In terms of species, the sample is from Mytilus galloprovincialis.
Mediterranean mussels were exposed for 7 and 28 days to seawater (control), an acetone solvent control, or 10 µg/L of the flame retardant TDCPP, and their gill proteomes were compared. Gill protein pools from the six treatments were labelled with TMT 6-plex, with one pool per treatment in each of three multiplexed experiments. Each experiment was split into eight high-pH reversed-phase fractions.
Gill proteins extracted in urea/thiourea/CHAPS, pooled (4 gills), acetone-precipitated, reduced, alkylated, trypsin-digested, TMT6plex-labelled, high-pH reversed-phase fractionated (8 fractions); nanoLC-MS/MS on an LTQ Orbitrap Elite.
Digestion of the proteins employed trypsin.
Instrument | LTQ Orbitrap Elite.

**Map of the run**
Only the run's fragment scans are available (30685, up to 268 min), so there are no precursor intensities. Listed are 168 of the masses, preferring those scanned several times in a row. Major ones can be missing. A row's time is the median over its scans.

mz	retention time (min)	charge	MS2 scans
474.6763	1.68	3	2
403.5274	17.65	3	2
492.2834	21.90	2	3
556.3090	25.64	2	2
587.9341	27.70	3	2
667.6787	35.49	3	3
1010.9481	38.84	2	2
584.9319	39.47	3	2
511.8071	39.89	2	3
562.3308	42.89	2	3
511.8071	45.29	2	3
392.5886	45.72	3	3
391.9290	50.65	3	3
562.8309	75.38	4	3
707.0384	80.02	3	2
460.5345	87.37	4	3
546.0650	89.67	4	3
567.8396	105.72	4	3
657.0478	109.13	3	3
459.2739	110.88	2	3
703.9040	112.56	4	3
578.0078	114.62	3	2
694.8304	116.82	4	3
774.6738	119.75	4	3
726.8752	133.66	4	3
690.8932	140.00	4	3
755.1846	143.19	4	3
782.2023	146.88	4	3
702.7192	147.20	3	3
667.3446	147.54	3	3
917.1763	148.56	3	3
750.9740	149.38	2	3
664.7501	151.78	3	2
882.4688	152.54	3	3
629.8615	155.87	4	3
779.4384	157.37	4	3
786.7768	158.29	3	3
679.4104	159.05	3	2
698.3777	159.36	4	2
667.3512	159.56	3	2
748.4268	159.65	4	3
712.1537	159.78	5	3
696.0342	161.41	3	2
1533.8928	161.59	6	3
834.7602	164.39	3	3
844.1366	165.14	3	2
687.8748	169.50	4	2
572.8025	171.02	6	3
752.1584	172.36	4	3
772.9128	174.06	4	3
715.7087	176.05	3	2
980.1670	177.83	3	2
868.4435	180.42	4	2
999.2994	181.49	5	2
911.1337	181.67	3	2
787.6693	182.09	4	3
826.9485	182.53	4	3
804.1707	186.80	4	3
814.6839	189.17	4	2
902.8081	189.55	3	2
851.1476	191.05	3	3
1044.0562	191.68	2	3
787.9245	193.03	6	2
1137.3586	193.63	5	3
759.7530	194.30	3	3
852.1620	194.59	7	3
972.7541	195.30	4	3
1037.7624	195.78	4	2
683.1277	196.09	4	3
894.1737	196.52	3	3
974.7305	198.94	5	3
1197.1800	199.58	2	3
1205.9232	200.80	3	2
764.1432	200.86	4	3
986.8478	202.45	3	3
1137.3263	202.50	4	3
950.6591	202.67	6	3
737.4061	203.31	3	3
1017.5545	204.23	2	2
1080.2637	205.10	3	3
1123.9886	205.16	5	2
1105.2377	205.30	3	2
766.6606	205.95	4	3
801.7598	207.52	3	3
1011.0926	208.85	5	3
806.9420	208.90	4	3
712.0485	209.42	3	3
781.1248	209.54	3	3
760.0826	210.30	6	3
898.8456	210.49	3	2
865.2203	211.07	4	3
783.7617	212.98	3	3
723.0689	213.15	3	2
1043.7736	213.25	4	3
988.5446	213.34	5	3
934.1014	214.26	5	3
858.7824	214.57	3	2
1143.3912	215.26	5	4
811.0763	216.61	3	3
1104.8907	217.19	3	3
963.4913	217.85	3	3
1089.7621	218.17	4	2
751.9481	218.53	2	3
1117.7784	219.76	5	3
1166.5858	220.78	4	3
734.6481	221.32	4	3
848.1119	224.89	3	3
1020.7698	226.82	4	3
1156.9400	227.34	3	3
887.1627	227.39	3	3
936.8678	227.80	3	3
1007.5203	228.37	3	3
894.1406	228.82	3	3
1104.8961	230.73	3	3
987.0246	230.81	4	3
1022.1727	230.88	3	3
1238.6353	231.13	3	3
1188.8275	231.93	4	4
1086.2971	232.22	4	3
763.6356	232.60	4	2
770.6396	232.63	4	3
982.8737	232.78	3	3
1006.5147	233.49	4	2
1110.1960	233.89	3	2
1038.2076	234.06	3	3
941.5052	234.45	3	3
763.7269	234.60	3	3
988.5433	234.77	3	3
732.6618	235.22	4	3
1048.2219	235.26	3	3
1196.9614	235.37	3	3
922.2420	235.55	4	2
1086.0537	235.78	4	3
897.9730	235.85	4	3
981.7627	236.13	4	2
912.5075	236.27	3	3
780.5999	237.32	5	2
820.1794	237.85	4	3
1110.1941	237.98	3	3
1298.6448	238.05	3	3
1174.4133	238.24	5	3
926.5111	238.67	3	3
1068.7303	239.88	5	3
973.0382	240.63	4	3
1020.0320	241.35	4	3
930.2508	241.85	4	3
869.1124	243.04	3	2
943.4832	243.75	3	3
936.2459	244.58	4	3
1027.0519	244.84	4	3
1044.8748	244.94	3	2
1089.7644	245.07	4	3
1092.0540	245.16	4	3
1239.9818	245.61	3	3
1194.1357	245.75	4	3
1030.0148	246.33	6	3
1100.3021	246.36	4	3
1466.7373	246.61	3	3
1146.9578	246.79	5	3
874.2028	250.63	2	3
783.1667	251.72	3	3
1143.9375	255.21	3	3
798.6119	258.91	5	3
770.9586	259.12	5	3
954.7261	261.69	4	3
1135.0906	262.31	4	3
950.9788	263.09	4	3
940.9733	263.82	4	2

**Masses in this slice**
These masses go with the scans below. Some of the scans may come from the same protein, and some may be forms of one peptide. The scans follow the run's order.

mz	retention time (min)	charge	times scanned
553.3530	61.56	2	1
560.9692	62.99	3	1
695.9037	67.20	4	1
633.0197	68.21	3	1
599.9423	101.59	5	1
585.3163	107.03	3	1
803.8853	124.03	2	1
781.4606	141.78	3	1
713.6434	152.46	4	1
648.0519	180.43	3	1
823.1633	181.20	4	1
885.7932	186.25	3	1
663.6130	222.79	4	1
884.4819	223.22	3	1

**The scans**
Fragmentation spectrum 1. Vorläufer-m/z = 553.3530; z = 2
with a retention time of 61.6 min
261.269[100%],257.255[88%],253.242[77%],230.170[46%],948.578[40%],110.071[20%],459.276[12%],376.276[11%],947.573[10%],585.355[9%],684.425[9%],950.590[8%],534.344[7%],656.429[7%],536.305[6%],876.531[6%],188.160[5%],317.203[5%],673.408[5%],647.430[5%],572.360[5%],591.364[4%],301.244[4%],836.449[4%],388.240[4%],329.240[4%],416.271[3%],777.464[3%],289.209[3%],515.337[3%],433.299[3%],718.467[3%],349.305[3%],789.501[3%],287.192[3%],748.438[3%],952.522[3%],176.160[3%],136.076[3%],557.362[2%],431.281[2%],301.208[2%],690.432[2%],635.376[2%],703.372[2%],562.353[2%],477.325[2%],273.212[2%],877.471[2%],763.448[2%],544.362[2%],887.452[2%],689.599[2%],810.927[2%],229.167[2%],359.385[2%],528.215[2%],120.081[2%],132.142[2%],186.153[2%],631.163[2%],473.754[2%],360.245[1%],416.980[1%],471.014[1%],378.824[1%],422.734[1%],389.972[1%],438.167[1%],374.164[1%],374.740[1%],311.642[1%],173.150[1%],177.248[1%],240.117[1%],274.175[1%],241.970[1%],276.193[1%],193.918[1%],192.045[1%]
Likeliest peptide: [TMT6plex]-SAAITGK[TMT6plex]
ID confidence: 90%
Other candidates: nothing close
Labelled peaks: y1 = 376.276, y2 = 433.299, y3 = 534.344, y4 = 647.430, y5 = 718.467, y6 = 789.501, b1 = 317.203, b2 = 388.240, b3 = 459.276, b4 = 572.360, b5 = 673.408, y2-NH3 = 416.271, a1 = 289.209, a2 = 360.245, a3 = 431.281, a4 = 544.362, intact tag = 230.170

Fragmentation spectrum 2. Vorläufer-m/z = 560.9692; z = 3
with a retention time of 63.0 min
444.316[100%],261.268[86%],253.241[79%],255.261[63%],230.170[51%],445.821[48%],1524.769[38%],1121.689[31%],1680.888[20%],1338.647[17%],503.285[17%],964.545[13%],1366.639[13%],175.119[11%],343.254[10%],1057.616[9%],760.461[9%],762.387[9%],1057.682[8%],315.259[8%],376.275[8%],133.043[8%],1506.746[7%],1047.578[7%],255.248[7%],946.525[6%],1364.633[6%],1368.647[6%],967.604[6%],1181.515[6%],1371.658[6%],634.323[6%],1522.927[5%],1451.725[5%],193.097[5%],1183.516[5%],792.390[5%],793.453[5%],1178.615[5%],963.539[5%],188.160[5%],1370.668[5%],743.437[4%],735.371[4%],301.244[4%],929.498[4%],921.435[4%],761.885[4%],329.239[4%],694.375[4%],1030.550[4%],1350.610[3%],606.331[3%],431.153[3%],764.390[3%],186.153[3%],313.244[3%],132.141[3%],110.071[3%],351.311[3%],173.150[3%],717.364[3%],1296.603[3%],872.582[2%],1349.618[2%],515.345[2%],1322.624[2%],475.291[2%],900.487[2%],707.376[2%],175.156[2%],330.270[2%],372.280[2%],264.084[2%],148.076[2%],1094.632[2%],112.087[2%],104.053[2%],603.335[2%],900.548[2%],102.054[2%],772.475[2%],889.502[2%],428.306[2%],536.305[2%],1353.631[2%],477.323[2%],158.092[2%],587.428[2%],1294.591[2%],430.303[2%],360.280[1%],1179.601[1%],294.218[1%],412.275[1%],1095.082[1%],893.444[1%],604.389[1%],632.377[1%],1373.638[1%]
Likeliest peptide: [TMT6plex]-LC[Carbamidomethyl]MTGEGGNK[TMT6plex]R
ID confidence: 99%
Other candidates: nothing close
Labelled peaks: y1 = 175.119, y5 = 760.461, y6 = 889.502, y7 = 946.525, y8 = 1047.578, y9 = 1178.615, y10 = 1338.647, b1 = 343.254, b2 = 503.285, b3 = 634.323, b4 = 735.371, b5 = 792.390, b6 = 921.435, y1-NH3 = 158.092, y2-NH3 = 515.345, y5-NH3 = 743.437, y7-NH3 = 929.498, y8-NH3 = 1030.550, b4-H2O = 717.364, a1 = 315.259, a2 = 475.291, a3 = 606.331, a4 = 707.376, a6 = 893.444, precursor = 1680.888, Imm-E = 102.054, Imm-M = 104.053, Imm-R-NH3 = 112.087, Imm-C(cam) = 133.043, intact tag = 230.170

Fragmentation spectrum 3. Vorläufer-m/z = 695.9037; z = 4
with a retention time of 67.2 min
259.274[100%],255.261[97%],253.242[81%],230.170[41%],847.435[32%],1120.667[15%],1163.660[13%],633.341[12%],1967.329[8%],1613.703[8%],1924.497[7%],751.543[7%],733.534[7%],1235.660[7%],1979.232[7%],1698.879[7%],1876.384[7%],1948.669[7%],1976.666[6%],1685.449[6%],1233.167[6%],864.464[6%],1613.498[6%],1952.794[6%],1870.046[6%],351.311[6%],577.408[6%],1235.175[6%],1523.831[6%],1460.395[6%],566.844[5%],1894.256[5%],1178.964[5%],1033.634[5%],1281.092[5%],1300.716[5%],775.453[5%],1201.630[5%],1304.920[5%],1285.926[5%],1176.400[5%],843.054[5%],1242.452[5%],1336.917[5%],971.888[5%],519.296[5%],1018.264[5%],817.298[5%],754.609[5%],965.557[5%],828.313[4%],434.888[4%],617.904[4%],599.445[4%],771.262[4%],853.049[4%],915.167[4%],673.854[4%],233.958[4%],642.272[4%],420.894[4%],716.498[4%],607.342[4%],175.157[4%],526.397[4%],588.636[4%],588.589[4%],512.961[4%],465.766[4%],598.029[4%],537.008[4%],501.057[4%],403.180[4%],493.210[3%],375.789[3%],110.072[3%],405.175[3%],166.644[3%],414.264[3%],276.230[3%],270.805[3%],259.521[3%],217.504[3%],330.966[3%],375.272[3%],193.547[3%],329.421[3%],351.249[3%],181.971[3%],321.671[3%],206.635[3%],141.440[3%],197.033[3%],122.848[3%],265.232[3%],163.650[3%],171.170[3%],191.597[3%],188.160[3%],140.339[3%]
Likeliest peptide: [TMT6plex]-TTSNVDK[TMT6plex]QQSLSANDK[TMT6plex]K[TMT6plex]
ID confidence: 90%
Other candidates: nothing close
Labelled peaks: y2 = 733.534, y5 = 1033.634, y6 = 1120.667, b3 = 519.296, b4 = 633.341, b6 = 847.435, y2-NH3 = 716.498, intact tag = 230.170

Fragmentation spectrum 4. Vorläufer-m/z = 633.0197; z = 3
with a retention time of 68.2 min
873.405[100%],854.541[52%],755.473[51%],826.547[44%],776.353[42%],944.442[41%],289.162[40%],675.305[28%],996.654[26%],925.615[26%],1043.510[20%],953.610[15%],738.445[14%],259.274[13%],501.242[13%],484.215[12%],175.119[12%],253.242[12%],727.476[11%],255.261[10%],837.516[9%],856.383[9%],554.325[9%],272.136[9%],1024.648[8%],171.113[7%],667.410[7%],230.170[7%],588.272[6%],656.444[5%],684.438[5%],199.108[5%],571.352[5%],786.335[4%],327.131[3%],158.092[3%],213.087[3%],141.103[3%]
Likeliest peptide: [TMT6plex]-RANIAVVAPTSSPDNR
ID confidence: 99%
Other candidates: nothing close
Labelled peaks: y1 = 175.119, y2 = 289.162, y4 = 501.242, y5 = 588.272, y6 = 675.305, y7 = 776.353, y8 = 873.405, y9 = 944.442, y10 = 1043.510, b3 = 571.352, b4 = 684.438, b5 = 755.473, b6 = 854.541, b7 = 953.610, b8 = 1024.648, y1-NH3 = 158.092, y2-NH3 = 272.136, y4-NH3 = 484.215, y8-NH3 = 856.383, b3-NH3 = 554.325, b4-NH3 = 667.410, b5-NH3 = 738.445, b6-NH3 = 837.516, a4 = 656.444, a5 = 727.476, a6 = 826.547, a7 = 925.615, a8 = 996.654, int. AV = 171.113, int. PT = 199.108, int. PD = 213.087, int. PDN = 327.131, intact tag = 230.170

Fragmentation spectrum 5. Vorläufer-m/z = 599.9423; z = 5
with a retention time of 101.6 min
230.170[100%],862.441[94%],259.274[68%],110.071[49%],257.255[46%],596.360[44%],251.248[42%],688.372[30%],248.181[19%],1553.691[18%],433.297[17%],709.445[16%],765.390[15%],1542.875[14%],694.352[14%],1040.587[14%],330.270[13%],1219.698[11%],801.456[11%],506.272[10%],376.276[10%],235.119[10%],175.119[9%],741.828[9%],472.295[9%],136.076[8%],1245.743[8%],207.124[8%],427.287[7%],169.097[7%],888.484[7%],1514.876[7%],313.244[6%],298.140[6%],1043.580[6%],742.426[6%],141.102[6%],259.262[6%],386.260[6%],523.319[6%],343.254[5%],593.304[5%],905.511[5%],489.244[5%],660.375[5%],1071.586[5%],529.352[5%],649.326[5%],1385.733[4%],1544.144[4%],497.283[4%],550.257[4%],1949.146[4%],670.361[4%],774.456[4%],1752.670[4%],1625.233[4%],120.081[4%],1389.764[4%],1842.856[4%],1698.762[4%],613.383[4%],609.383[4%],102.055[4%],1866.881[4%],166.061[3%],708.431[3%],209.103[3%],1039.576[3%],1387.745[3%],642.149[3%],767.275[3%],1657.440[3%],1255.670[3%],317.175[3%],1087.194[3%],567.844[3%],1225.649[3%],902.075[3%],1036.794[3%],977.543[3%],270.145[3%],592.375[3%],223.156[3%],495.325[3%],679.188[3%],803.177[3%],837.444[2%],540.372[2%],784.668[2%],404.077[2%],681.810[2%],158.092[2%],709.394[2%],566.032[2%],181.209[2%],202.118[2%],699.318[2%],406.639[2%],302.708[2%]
Likeliest peptide: [TMT6plex]-LEESLSK[TMT6plex]PAEPHK[TMT6plex]PATSPFSR
ID confidence: 99%
Other candidates: nothing close
Labelled peaks: y1 = 175.119, y4 = 506.272, y5 = 593.304, y6 = 694.352, y7 = 765.390, y8 = 862.441, y9 = 1219.698, b1 = 343.254, b2 = 472.295, b4 = 688.372, b5 = 801.456, b6 = 888.484, b7 = 1245.743, b10 = 1542.875, y1-NH3 = 158.092, y4-NH3 = 489.244, b4-H2O = 670.361, a4 = 660.375, a10 = 1514.876, int. PAT = 270.145, int. PAE = 298.140, int. PHK[TMT6plex] = 592.375, int. SK[TMT6plex]PA = 613.383, Imm-E = 102.055, Imm-H = 110.071, Imm-F = 120.081, intact tag = 230.170

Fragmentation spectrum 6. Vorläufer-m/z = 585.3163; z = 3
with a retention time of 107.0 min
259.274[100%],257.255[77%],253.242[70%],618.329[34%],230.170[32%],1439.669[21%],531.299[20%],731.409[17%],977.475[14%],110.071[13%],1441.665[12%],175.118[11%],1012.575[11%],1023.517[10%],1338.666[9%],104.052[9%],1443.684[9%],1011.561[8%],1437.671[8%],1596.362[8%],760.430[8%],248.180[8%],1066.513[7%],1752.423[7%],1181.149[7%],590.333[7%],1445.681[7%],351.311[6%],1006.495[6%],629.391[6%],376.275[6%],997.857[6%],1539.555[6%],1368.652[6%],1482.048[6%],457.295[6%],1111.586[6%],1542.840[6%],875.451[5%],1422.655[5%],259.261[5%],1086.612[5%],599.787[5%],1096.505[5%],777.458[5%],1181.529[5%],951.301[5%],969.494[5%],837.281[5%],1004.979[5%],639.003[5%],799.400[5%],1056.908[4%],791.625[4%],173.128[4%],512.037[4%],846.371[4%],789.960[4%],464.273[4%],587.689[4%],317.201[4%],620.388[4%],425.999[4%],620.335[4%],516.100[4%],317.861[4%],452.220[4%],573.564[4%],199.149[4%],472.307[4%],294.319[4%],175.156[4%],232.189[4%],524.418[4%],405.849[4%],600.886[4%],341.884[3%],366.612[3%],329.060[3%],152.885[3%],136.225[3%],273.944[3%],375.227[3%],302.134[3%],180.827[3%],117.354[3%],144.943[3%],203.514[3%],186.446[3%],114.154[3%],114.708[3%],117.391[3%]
Likeliest peptide: [TMT6plex]-SVDSIMDMNK[TMT6plex]R
ID confidence: 99%
Other candidates: nothing close
Labelled peaks: y1 = 175.118, y4 = 777.458, y6 = 1023.517, y9 = 1338.666, b1 = 317.201, b3 = 531.299, b4 = 618.329, b5 = 731.409, b7 = 977.475, y3-NH3 = 629.391, y4-NH3 = 760.430, y5-NH3 = 875.451, y6-NH3 = 1006.495, a4 = 590.333, Imm-M = 104.052, intact tag = 230.170

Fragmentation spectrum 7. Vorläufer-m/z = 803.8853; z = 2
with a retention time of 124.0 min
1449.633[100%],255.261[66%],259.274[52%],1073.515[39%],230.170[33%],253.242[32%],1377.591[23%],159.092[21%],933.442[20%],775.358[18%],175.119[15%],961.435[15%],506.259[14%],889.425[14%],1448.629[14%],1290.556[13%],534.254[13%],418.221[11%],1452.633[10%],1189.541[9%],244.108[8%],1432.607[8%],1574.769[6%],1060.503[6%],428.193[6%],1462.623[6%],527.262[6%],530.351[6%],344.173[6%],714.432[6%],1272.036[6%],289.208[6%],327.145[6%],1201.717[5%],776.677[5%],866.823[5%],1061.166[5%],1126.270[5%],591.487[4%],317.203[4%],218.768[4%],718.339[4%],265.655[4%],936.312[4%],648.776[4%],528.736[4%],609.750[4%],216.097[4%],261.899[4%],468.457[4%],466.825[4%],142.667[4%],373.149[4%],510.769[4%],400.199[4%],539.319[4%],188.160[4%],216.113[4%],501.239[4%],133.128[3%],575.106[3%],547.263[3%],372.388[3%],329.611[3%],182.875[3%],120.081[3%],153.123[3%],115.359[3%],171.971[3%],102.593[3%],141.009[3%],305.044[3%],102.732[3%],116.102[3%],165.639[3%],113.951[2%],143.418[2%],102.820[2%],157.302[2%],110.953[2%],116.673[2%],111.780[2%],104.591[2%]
Likeliest peptide: [TMT6plex]-SGC[Carbamidomethyl]PSGWVEGWR
ID confidence: 99%
Other candidates: nothing close
Labelled peaks: y1 = 175.119, y3 = 418.221, y4 = 547.263, y7 = 889.425, y9 = 1073.515, y11 = 1290.556, b1 = 317.203, b3 = 534.254, b5 = 718.339, b6 = 775.358, b7 = 961.435, b8 = 1060.503, b9 = 1189.541, y2-NH3 = 344.173, a1 = 289.208, a3 = 506.259, a7 = 933.442, int. EGW = 373.149, int. PSGW = 428.193, int. PSGWV = 527.262, Imm-W = 159.092, intact tag = 230.170

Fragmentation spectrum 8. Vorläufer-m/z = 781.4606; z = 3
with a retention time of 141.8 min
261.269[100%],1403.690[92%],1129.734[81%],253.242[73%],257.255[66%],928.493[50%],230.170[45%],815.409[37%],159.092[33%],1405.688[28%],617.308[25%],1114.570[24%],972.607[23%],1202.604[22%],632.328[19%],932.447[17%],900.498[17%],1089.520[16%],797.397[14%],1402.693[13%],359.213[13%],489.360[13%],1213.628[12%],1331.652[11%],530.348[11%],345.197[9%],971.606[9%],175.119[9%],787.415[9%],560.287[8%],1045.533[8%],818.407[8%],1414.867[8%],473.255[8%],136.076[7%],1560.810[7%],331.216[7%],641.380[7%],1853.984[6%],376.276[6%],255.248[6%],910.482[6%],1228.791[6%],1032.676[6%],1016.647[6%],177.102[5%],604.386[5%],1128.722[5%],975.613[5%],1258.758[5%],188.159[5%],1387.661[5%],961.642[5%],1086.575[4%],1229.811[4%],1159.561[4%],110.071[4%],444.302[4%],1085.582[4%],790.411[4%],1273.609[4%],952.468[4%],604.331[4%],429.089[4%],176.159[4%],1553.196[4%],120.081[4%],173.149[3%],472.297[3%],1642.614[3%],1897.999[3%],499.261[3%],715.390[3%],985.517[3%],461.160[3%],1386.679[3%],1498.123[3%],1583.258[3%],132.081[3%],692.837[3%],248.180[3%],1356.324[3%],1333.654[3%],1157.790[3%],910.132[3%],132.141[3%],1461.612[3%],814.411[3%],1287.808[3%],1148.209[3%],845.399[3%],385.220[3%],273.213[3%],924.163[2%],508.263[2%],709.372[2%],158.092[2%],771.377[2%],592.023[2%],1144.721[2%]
Likeliest peptide: [TMT6plex]-DQSGPTIWVPAK[TMT6plex]DK[TMT6plex]L
ID confidence: 99%
Other candidates: nothing close
Labelled peaks: y2 = 489.360, y3 = 604.386, y4 = 961.642, y5 = 1032.676, y6 = 1129.734, y7 = 1228.791, y8 = 1414.867, b1 = 345.197, b2 = 473.255, b3 = 560.287, b4 = 617.308, b6 = 815.409, b7 = 928.493, b8 = 1114.570, b9 = 1213.628, b6-H2O = 797.397, b7-H2O = 910.482, a6 = 787.415, a7 = 900.498, a8 = 1086.575, int. PAK[TMT6plex]D = 641.380, Imm-W = 159.092, intact tag = 230.170

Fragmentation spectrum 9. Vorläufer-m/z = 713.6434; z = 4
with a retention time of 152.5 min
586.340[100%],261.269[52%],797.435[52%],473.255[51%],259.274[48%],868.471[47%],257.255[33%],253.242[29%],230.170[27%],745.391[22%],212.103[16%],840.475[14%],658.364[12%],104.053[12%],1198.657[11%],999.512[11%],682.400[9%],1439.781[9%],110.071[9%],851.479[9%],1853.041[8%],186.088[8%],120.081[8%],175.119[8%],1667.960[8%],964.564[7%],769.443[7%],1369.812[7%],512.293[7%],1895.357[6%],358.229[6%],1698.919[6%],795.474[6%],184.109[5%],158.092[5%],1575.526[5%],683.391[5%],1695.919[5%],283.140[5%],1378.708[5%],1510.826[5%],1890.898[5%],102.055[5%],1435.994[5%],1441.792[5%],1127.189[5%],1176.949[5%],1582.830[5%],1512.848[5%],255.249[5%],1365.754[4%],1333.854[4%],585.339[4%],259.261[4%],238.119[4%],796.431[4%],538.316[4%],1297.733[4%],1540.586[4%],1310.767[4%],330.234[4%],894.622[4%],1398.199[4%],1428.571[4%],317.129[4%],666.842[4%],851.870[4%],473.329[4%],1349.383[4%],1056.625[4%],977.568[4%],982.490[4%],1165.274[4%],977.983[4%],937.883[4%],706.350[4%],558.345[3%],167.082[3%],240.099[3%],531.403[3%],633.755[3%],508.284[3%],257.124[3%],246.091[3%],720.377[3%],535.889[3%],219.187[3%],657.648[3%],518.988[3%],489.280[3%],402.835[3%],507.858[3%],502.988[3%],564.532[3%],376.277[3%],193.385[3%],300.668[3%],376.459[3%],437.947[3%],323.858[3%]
Likeliest peptide: [TMT6plex]-QDLPNAMNAAEVTDK[TMT6plex]LGLHSLR
ID confidence: 99%
Other candidates: nothing close
Labelled peaks: y1 = 175.119, y4 = 512.293, y6 = 682.400, y13 = 1667.960, y15 = 1853.041, b1 = 358.229, b2 = 473.255, b3 = 586.340, b4 = 683.391, b5 = 797.435, b6 = 868.471, b7 = 999.512, y1-NH3 = 158.092, b7-NH3 = 982.490, a1 = 330.234, a3 = 558.345, a5 = 769.443, a6 = 840.475, int. NAA = 257.124, int. PNA = 283.140, int. NAM = 317.129, Imm-E = 102.055, Imm-M = 104.053, Imm-H = 110.071, intact tag = 230.170

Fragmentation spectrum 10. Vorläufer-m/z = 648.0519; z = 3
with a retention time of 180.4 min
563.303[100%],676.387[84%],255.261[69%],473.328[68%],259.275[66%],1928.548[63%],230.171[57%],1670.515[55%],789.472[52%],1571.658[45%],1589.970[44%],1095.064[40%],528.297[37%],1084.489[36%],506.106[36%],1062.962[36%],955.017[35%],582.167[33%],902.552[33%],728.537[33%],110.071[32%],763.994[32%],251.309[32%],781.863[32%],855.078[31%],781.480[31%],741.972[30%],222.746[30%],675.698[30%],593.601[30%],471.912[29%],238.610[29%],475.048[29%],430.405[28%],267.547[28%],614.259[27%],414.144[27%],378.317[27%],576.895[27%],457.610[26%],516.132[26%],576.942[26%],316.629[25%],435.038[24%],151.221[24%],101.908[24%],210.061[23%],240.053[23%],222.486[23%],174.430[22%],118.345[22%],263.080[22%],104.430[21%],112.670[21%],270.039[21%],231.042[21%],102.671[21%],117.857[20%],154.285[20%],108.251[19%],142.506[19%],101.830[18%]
Likeliest peptide: [TMT6plex]-AFDLIIQNPDLPK[TMT6plex]
ID confidence: 90%
Other candidates: nothing close
Labelled peaks: y2 = 473.328, b3 = 563.303, b4 = 676.387, b5 = 789.472, b6 = 902.552, intact tag = 230.171

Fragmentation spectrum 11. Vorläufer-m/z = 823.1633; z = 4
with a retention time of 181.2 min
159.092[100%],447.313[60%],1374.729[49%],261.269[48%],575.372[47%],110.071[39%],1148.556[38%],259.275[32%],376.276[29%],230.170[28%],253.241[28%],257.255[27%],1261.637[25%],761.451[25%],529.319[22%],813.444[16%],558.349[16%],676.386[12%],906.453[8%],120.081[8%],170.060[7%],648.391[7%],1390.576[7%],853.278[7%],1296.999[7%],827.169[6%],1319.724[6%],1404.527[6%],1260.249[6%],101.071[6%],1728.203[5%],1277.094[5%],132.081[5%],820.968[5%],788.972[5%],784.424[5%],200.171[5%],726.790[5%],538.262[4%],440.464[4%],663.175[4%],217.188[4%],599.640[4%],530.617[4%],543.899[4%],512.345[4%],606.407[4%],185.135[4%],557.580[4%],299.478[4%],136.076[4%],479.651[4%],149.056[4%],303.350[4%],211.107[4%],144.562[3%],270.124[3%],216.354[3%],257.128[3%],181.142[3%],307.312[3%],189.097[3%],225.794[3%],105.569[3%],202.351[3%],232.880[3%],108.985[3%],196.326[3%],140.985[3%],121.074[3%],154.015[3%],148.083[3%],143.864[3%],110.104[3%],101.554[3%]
Likeliest peptide: [TMT6plex]-GLEFHYGDILHVTNASDDEWWQAK[TMT6plex]
ID confidence: 90%
Other candidates: nothing close
Labelled peaks: y1 = 376.276, y2 = 447.313, y3 = 575.372, y4 = 761.451, b3 = 529.319, b4 = 676.386, b5 = 813.444, b8 = 1148.556, b9 = 1261.637, b10 = 1374.729, y3-NH3 = 558.349, a4 = 648.391, Imm-Q = 101.071, Imm-H = 110.071, Imm-F = 120.081, Imm-Y = 136.076, Imm-W = 159.092, intact tag = 230.170

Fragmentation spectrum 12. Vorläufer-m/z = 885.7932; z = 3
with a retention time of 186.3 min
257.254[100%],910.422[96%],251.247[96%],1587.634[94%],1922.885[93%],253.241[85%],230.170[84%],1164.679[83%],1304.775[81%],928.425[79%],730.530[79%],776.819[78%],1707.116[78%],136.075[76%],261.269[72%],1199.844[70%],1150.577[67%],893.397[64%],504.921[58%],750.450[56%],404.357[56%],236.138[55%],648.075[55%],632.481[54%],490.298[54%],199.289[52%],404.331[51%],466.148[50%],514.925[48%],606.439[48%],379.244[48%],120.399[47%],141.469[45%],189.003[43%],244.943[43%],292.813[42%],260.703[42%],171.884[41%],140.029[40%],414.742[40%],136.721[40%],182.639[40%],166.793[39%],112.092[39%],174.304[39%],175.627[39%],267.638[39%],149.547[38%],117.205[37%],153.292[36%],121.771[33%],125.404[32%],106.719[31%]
Likeliest peptide: unassigned

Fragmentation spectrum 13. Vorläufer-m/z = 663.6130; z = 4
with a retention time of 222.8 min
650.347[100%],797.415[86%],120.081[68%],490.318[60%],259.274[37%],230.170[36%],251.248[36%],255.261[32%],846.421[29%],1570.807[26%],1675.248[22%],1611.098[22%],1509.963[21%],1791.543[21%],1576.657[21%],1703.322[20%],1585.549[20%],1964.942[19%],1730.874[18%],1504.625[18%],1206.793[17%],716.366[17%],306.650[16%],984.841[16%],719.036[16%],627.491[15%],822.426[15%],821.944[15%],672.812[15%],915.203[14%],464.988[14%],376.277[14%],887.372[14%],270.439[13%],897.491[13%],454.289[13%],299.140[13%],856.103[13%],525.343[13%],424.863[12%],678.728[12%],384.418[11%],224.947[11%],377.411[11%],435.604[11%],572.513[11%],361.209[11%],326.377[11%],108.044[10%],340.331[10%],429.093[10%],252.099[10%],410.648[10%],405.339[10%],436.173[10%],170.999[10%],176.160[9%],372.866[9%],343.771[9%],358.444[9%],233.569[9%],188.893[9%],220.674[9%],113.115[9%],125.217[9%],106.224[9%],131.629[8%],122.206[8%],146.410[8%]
Likeliest peptide: [TMT6plex]-MLQEDELRDAVLLVFC[Carbamidomethyl]NK[TMT6plex]
ID confidence: 90%
Other candidates: nothing close
Labelled peaks: y1 = 376.277, y2 = 490.318, y3 = 650.347, y4 = 797.415, b1 = 361.209, b5 = 846.421, Imm-F = 120.081, intact tag = 230.170

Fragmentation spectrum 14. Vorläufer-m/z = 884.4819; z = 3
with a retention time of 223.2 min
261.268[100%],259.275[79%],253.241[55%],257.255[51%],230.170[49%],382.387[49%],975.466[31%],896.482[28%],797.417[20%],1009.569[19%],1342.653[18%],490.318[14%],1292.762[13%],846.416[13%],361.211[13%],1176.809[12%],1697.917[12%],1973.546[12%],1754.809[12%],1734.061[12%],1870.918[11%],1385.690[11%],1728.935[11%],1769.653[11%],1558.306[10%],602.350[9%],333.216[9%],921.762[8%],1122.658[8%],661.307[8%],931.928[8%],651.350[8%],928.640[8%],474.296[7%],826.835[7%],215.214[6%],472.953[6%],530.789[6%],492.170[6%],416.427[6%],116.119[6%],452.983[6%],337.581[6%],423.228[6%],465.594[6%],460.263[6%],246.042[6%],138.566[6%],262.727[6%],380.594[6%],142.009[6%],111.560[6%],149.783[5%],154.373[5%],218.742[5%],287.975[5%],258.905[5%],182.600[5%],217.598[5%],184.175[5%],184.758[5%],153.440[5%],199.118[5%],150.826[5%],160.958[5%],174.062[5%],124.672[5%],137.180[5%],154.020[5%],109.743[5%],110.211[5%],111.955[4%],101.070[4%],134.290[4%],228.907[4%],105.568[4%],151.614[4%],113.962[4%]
The same neutral mass as scan 13, at another charge and at about the same time. The peaks in common include that scan's b1, b5, y2 and y4.
Likeliest peptide: [TMT6plex]-MLQEDELRDAVLLVFC[Carbamidomethyl]NK[TMT6plex]
ID confidence: 99%
Other candidates: nothing close
Labelled peaks: y2 = 490.318, y4 = 797.417, y5 = 896.482, y6 = 1009.569, y7 = 1122.658, y9 = 1292.762, b1 = 361.211, b2 = 474.296, b3 = 602.350, b5 = 846.416, b6 = 975.466, b9-NH3 = 1342.653, a1 = 333.216, Imm-Q = 101.070, intact tag = 230.170

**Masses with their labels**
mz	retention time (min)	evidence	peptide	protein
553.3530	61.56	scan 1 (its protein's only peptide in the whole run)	[TMT6plex]-SAAITGK[TMT6plex]	protein kinase C (A0A8B6GV44) (rests on one peptide)
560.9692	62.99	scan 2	[TMT6plex]-LC[Carbamidomethyl]MTGEGGNK[TMT6plex]R	alanine transaminase (A0A8B6CBI6)
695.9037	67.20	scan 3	[TMT6plex]-TTSNVDK[TMT6plex]QQSLSANDK[TMT6plex]K[TMT6plex]	Disks large protein 1 (A0A8B6ENN7)
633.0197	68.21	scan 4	[TMT6plex]-RANIAVVAPTSSPDNR	Disks large protein 1 (A0A8B6ENN7)
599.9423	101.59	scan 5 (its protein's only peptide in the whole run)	[TMT6plex]-LEESLSK[TMT6plex]PAEPHK[TMT6plex]PATSPFSR	Glycogenin glucosyltransferase (A0A8B6HP07) (rests on one peptide)
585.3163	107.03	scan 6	[TMT6plex]-SVDSIMDMNK[TMT6plex]R	Disks large protein 1 (A0A8B6ENN7)
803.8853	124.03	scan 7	[TMT6plex]-SGC[Carbamidomethyl]PSGWVEGWR	Apextrin C-terminal domain-containing protein (A0A8B6EPI1)
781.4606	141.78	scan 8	[TMT6plex]-DQSGPTIWVPAK[TMT6plex]DK[TMT6plex]L	Disks large protein 1 (A0A8B6ENN7)
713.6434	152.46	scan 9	[TMT6plex]-QDLPNAMNAAEVTDK[TMT6plex]LGLHSLR	ADP-ribosylation factor (A0A8B6D2T4)
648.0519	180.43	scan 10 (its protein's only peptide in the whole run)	[TMT6plex]-AFDLIIQNPDLPK[TMT6plex]	Glycine C-acetyltransferase (A0A8B6GJF2) (rests on one peptide)
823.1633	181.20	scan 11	[TMT6plex]-GLEFHYGDILHVTNASDDEWWQAK[TMT6plex]	Disks large protein 1 (A0A8B6ENN7)
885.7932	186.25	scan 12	unknown	-
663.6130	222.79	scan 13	[TMT6plex]-MLQEDELRDAVLLVFC[Carbamidomethyl]NK[TMT6plex]	ADP-ribosylation factor (A0A8B6D2T4)
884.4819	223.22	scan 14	[TMT6plex]-MLQEDELRDAVLLVFC[Carbamidomethyl]NK[TMT6plex]	ADP-ribosylation factor (A0A8B6D2T4)

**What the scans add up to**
- Scans 3, 4, 6, 8 and 11: 5 peptides of Disks large protein 1 (MGAL_10B041582, A0A8B6ENN7). These scans cover residues 285-300, 468-491, 528-544, 721-731 and 777-791 of its 791 residues.
- Scans 9, 13 and 14: 2 peptides of ADP-ribosylation factor (MGAL_10B071477, A0A8B6D2T4). These scans cover residues 110-149 of its 181 residues.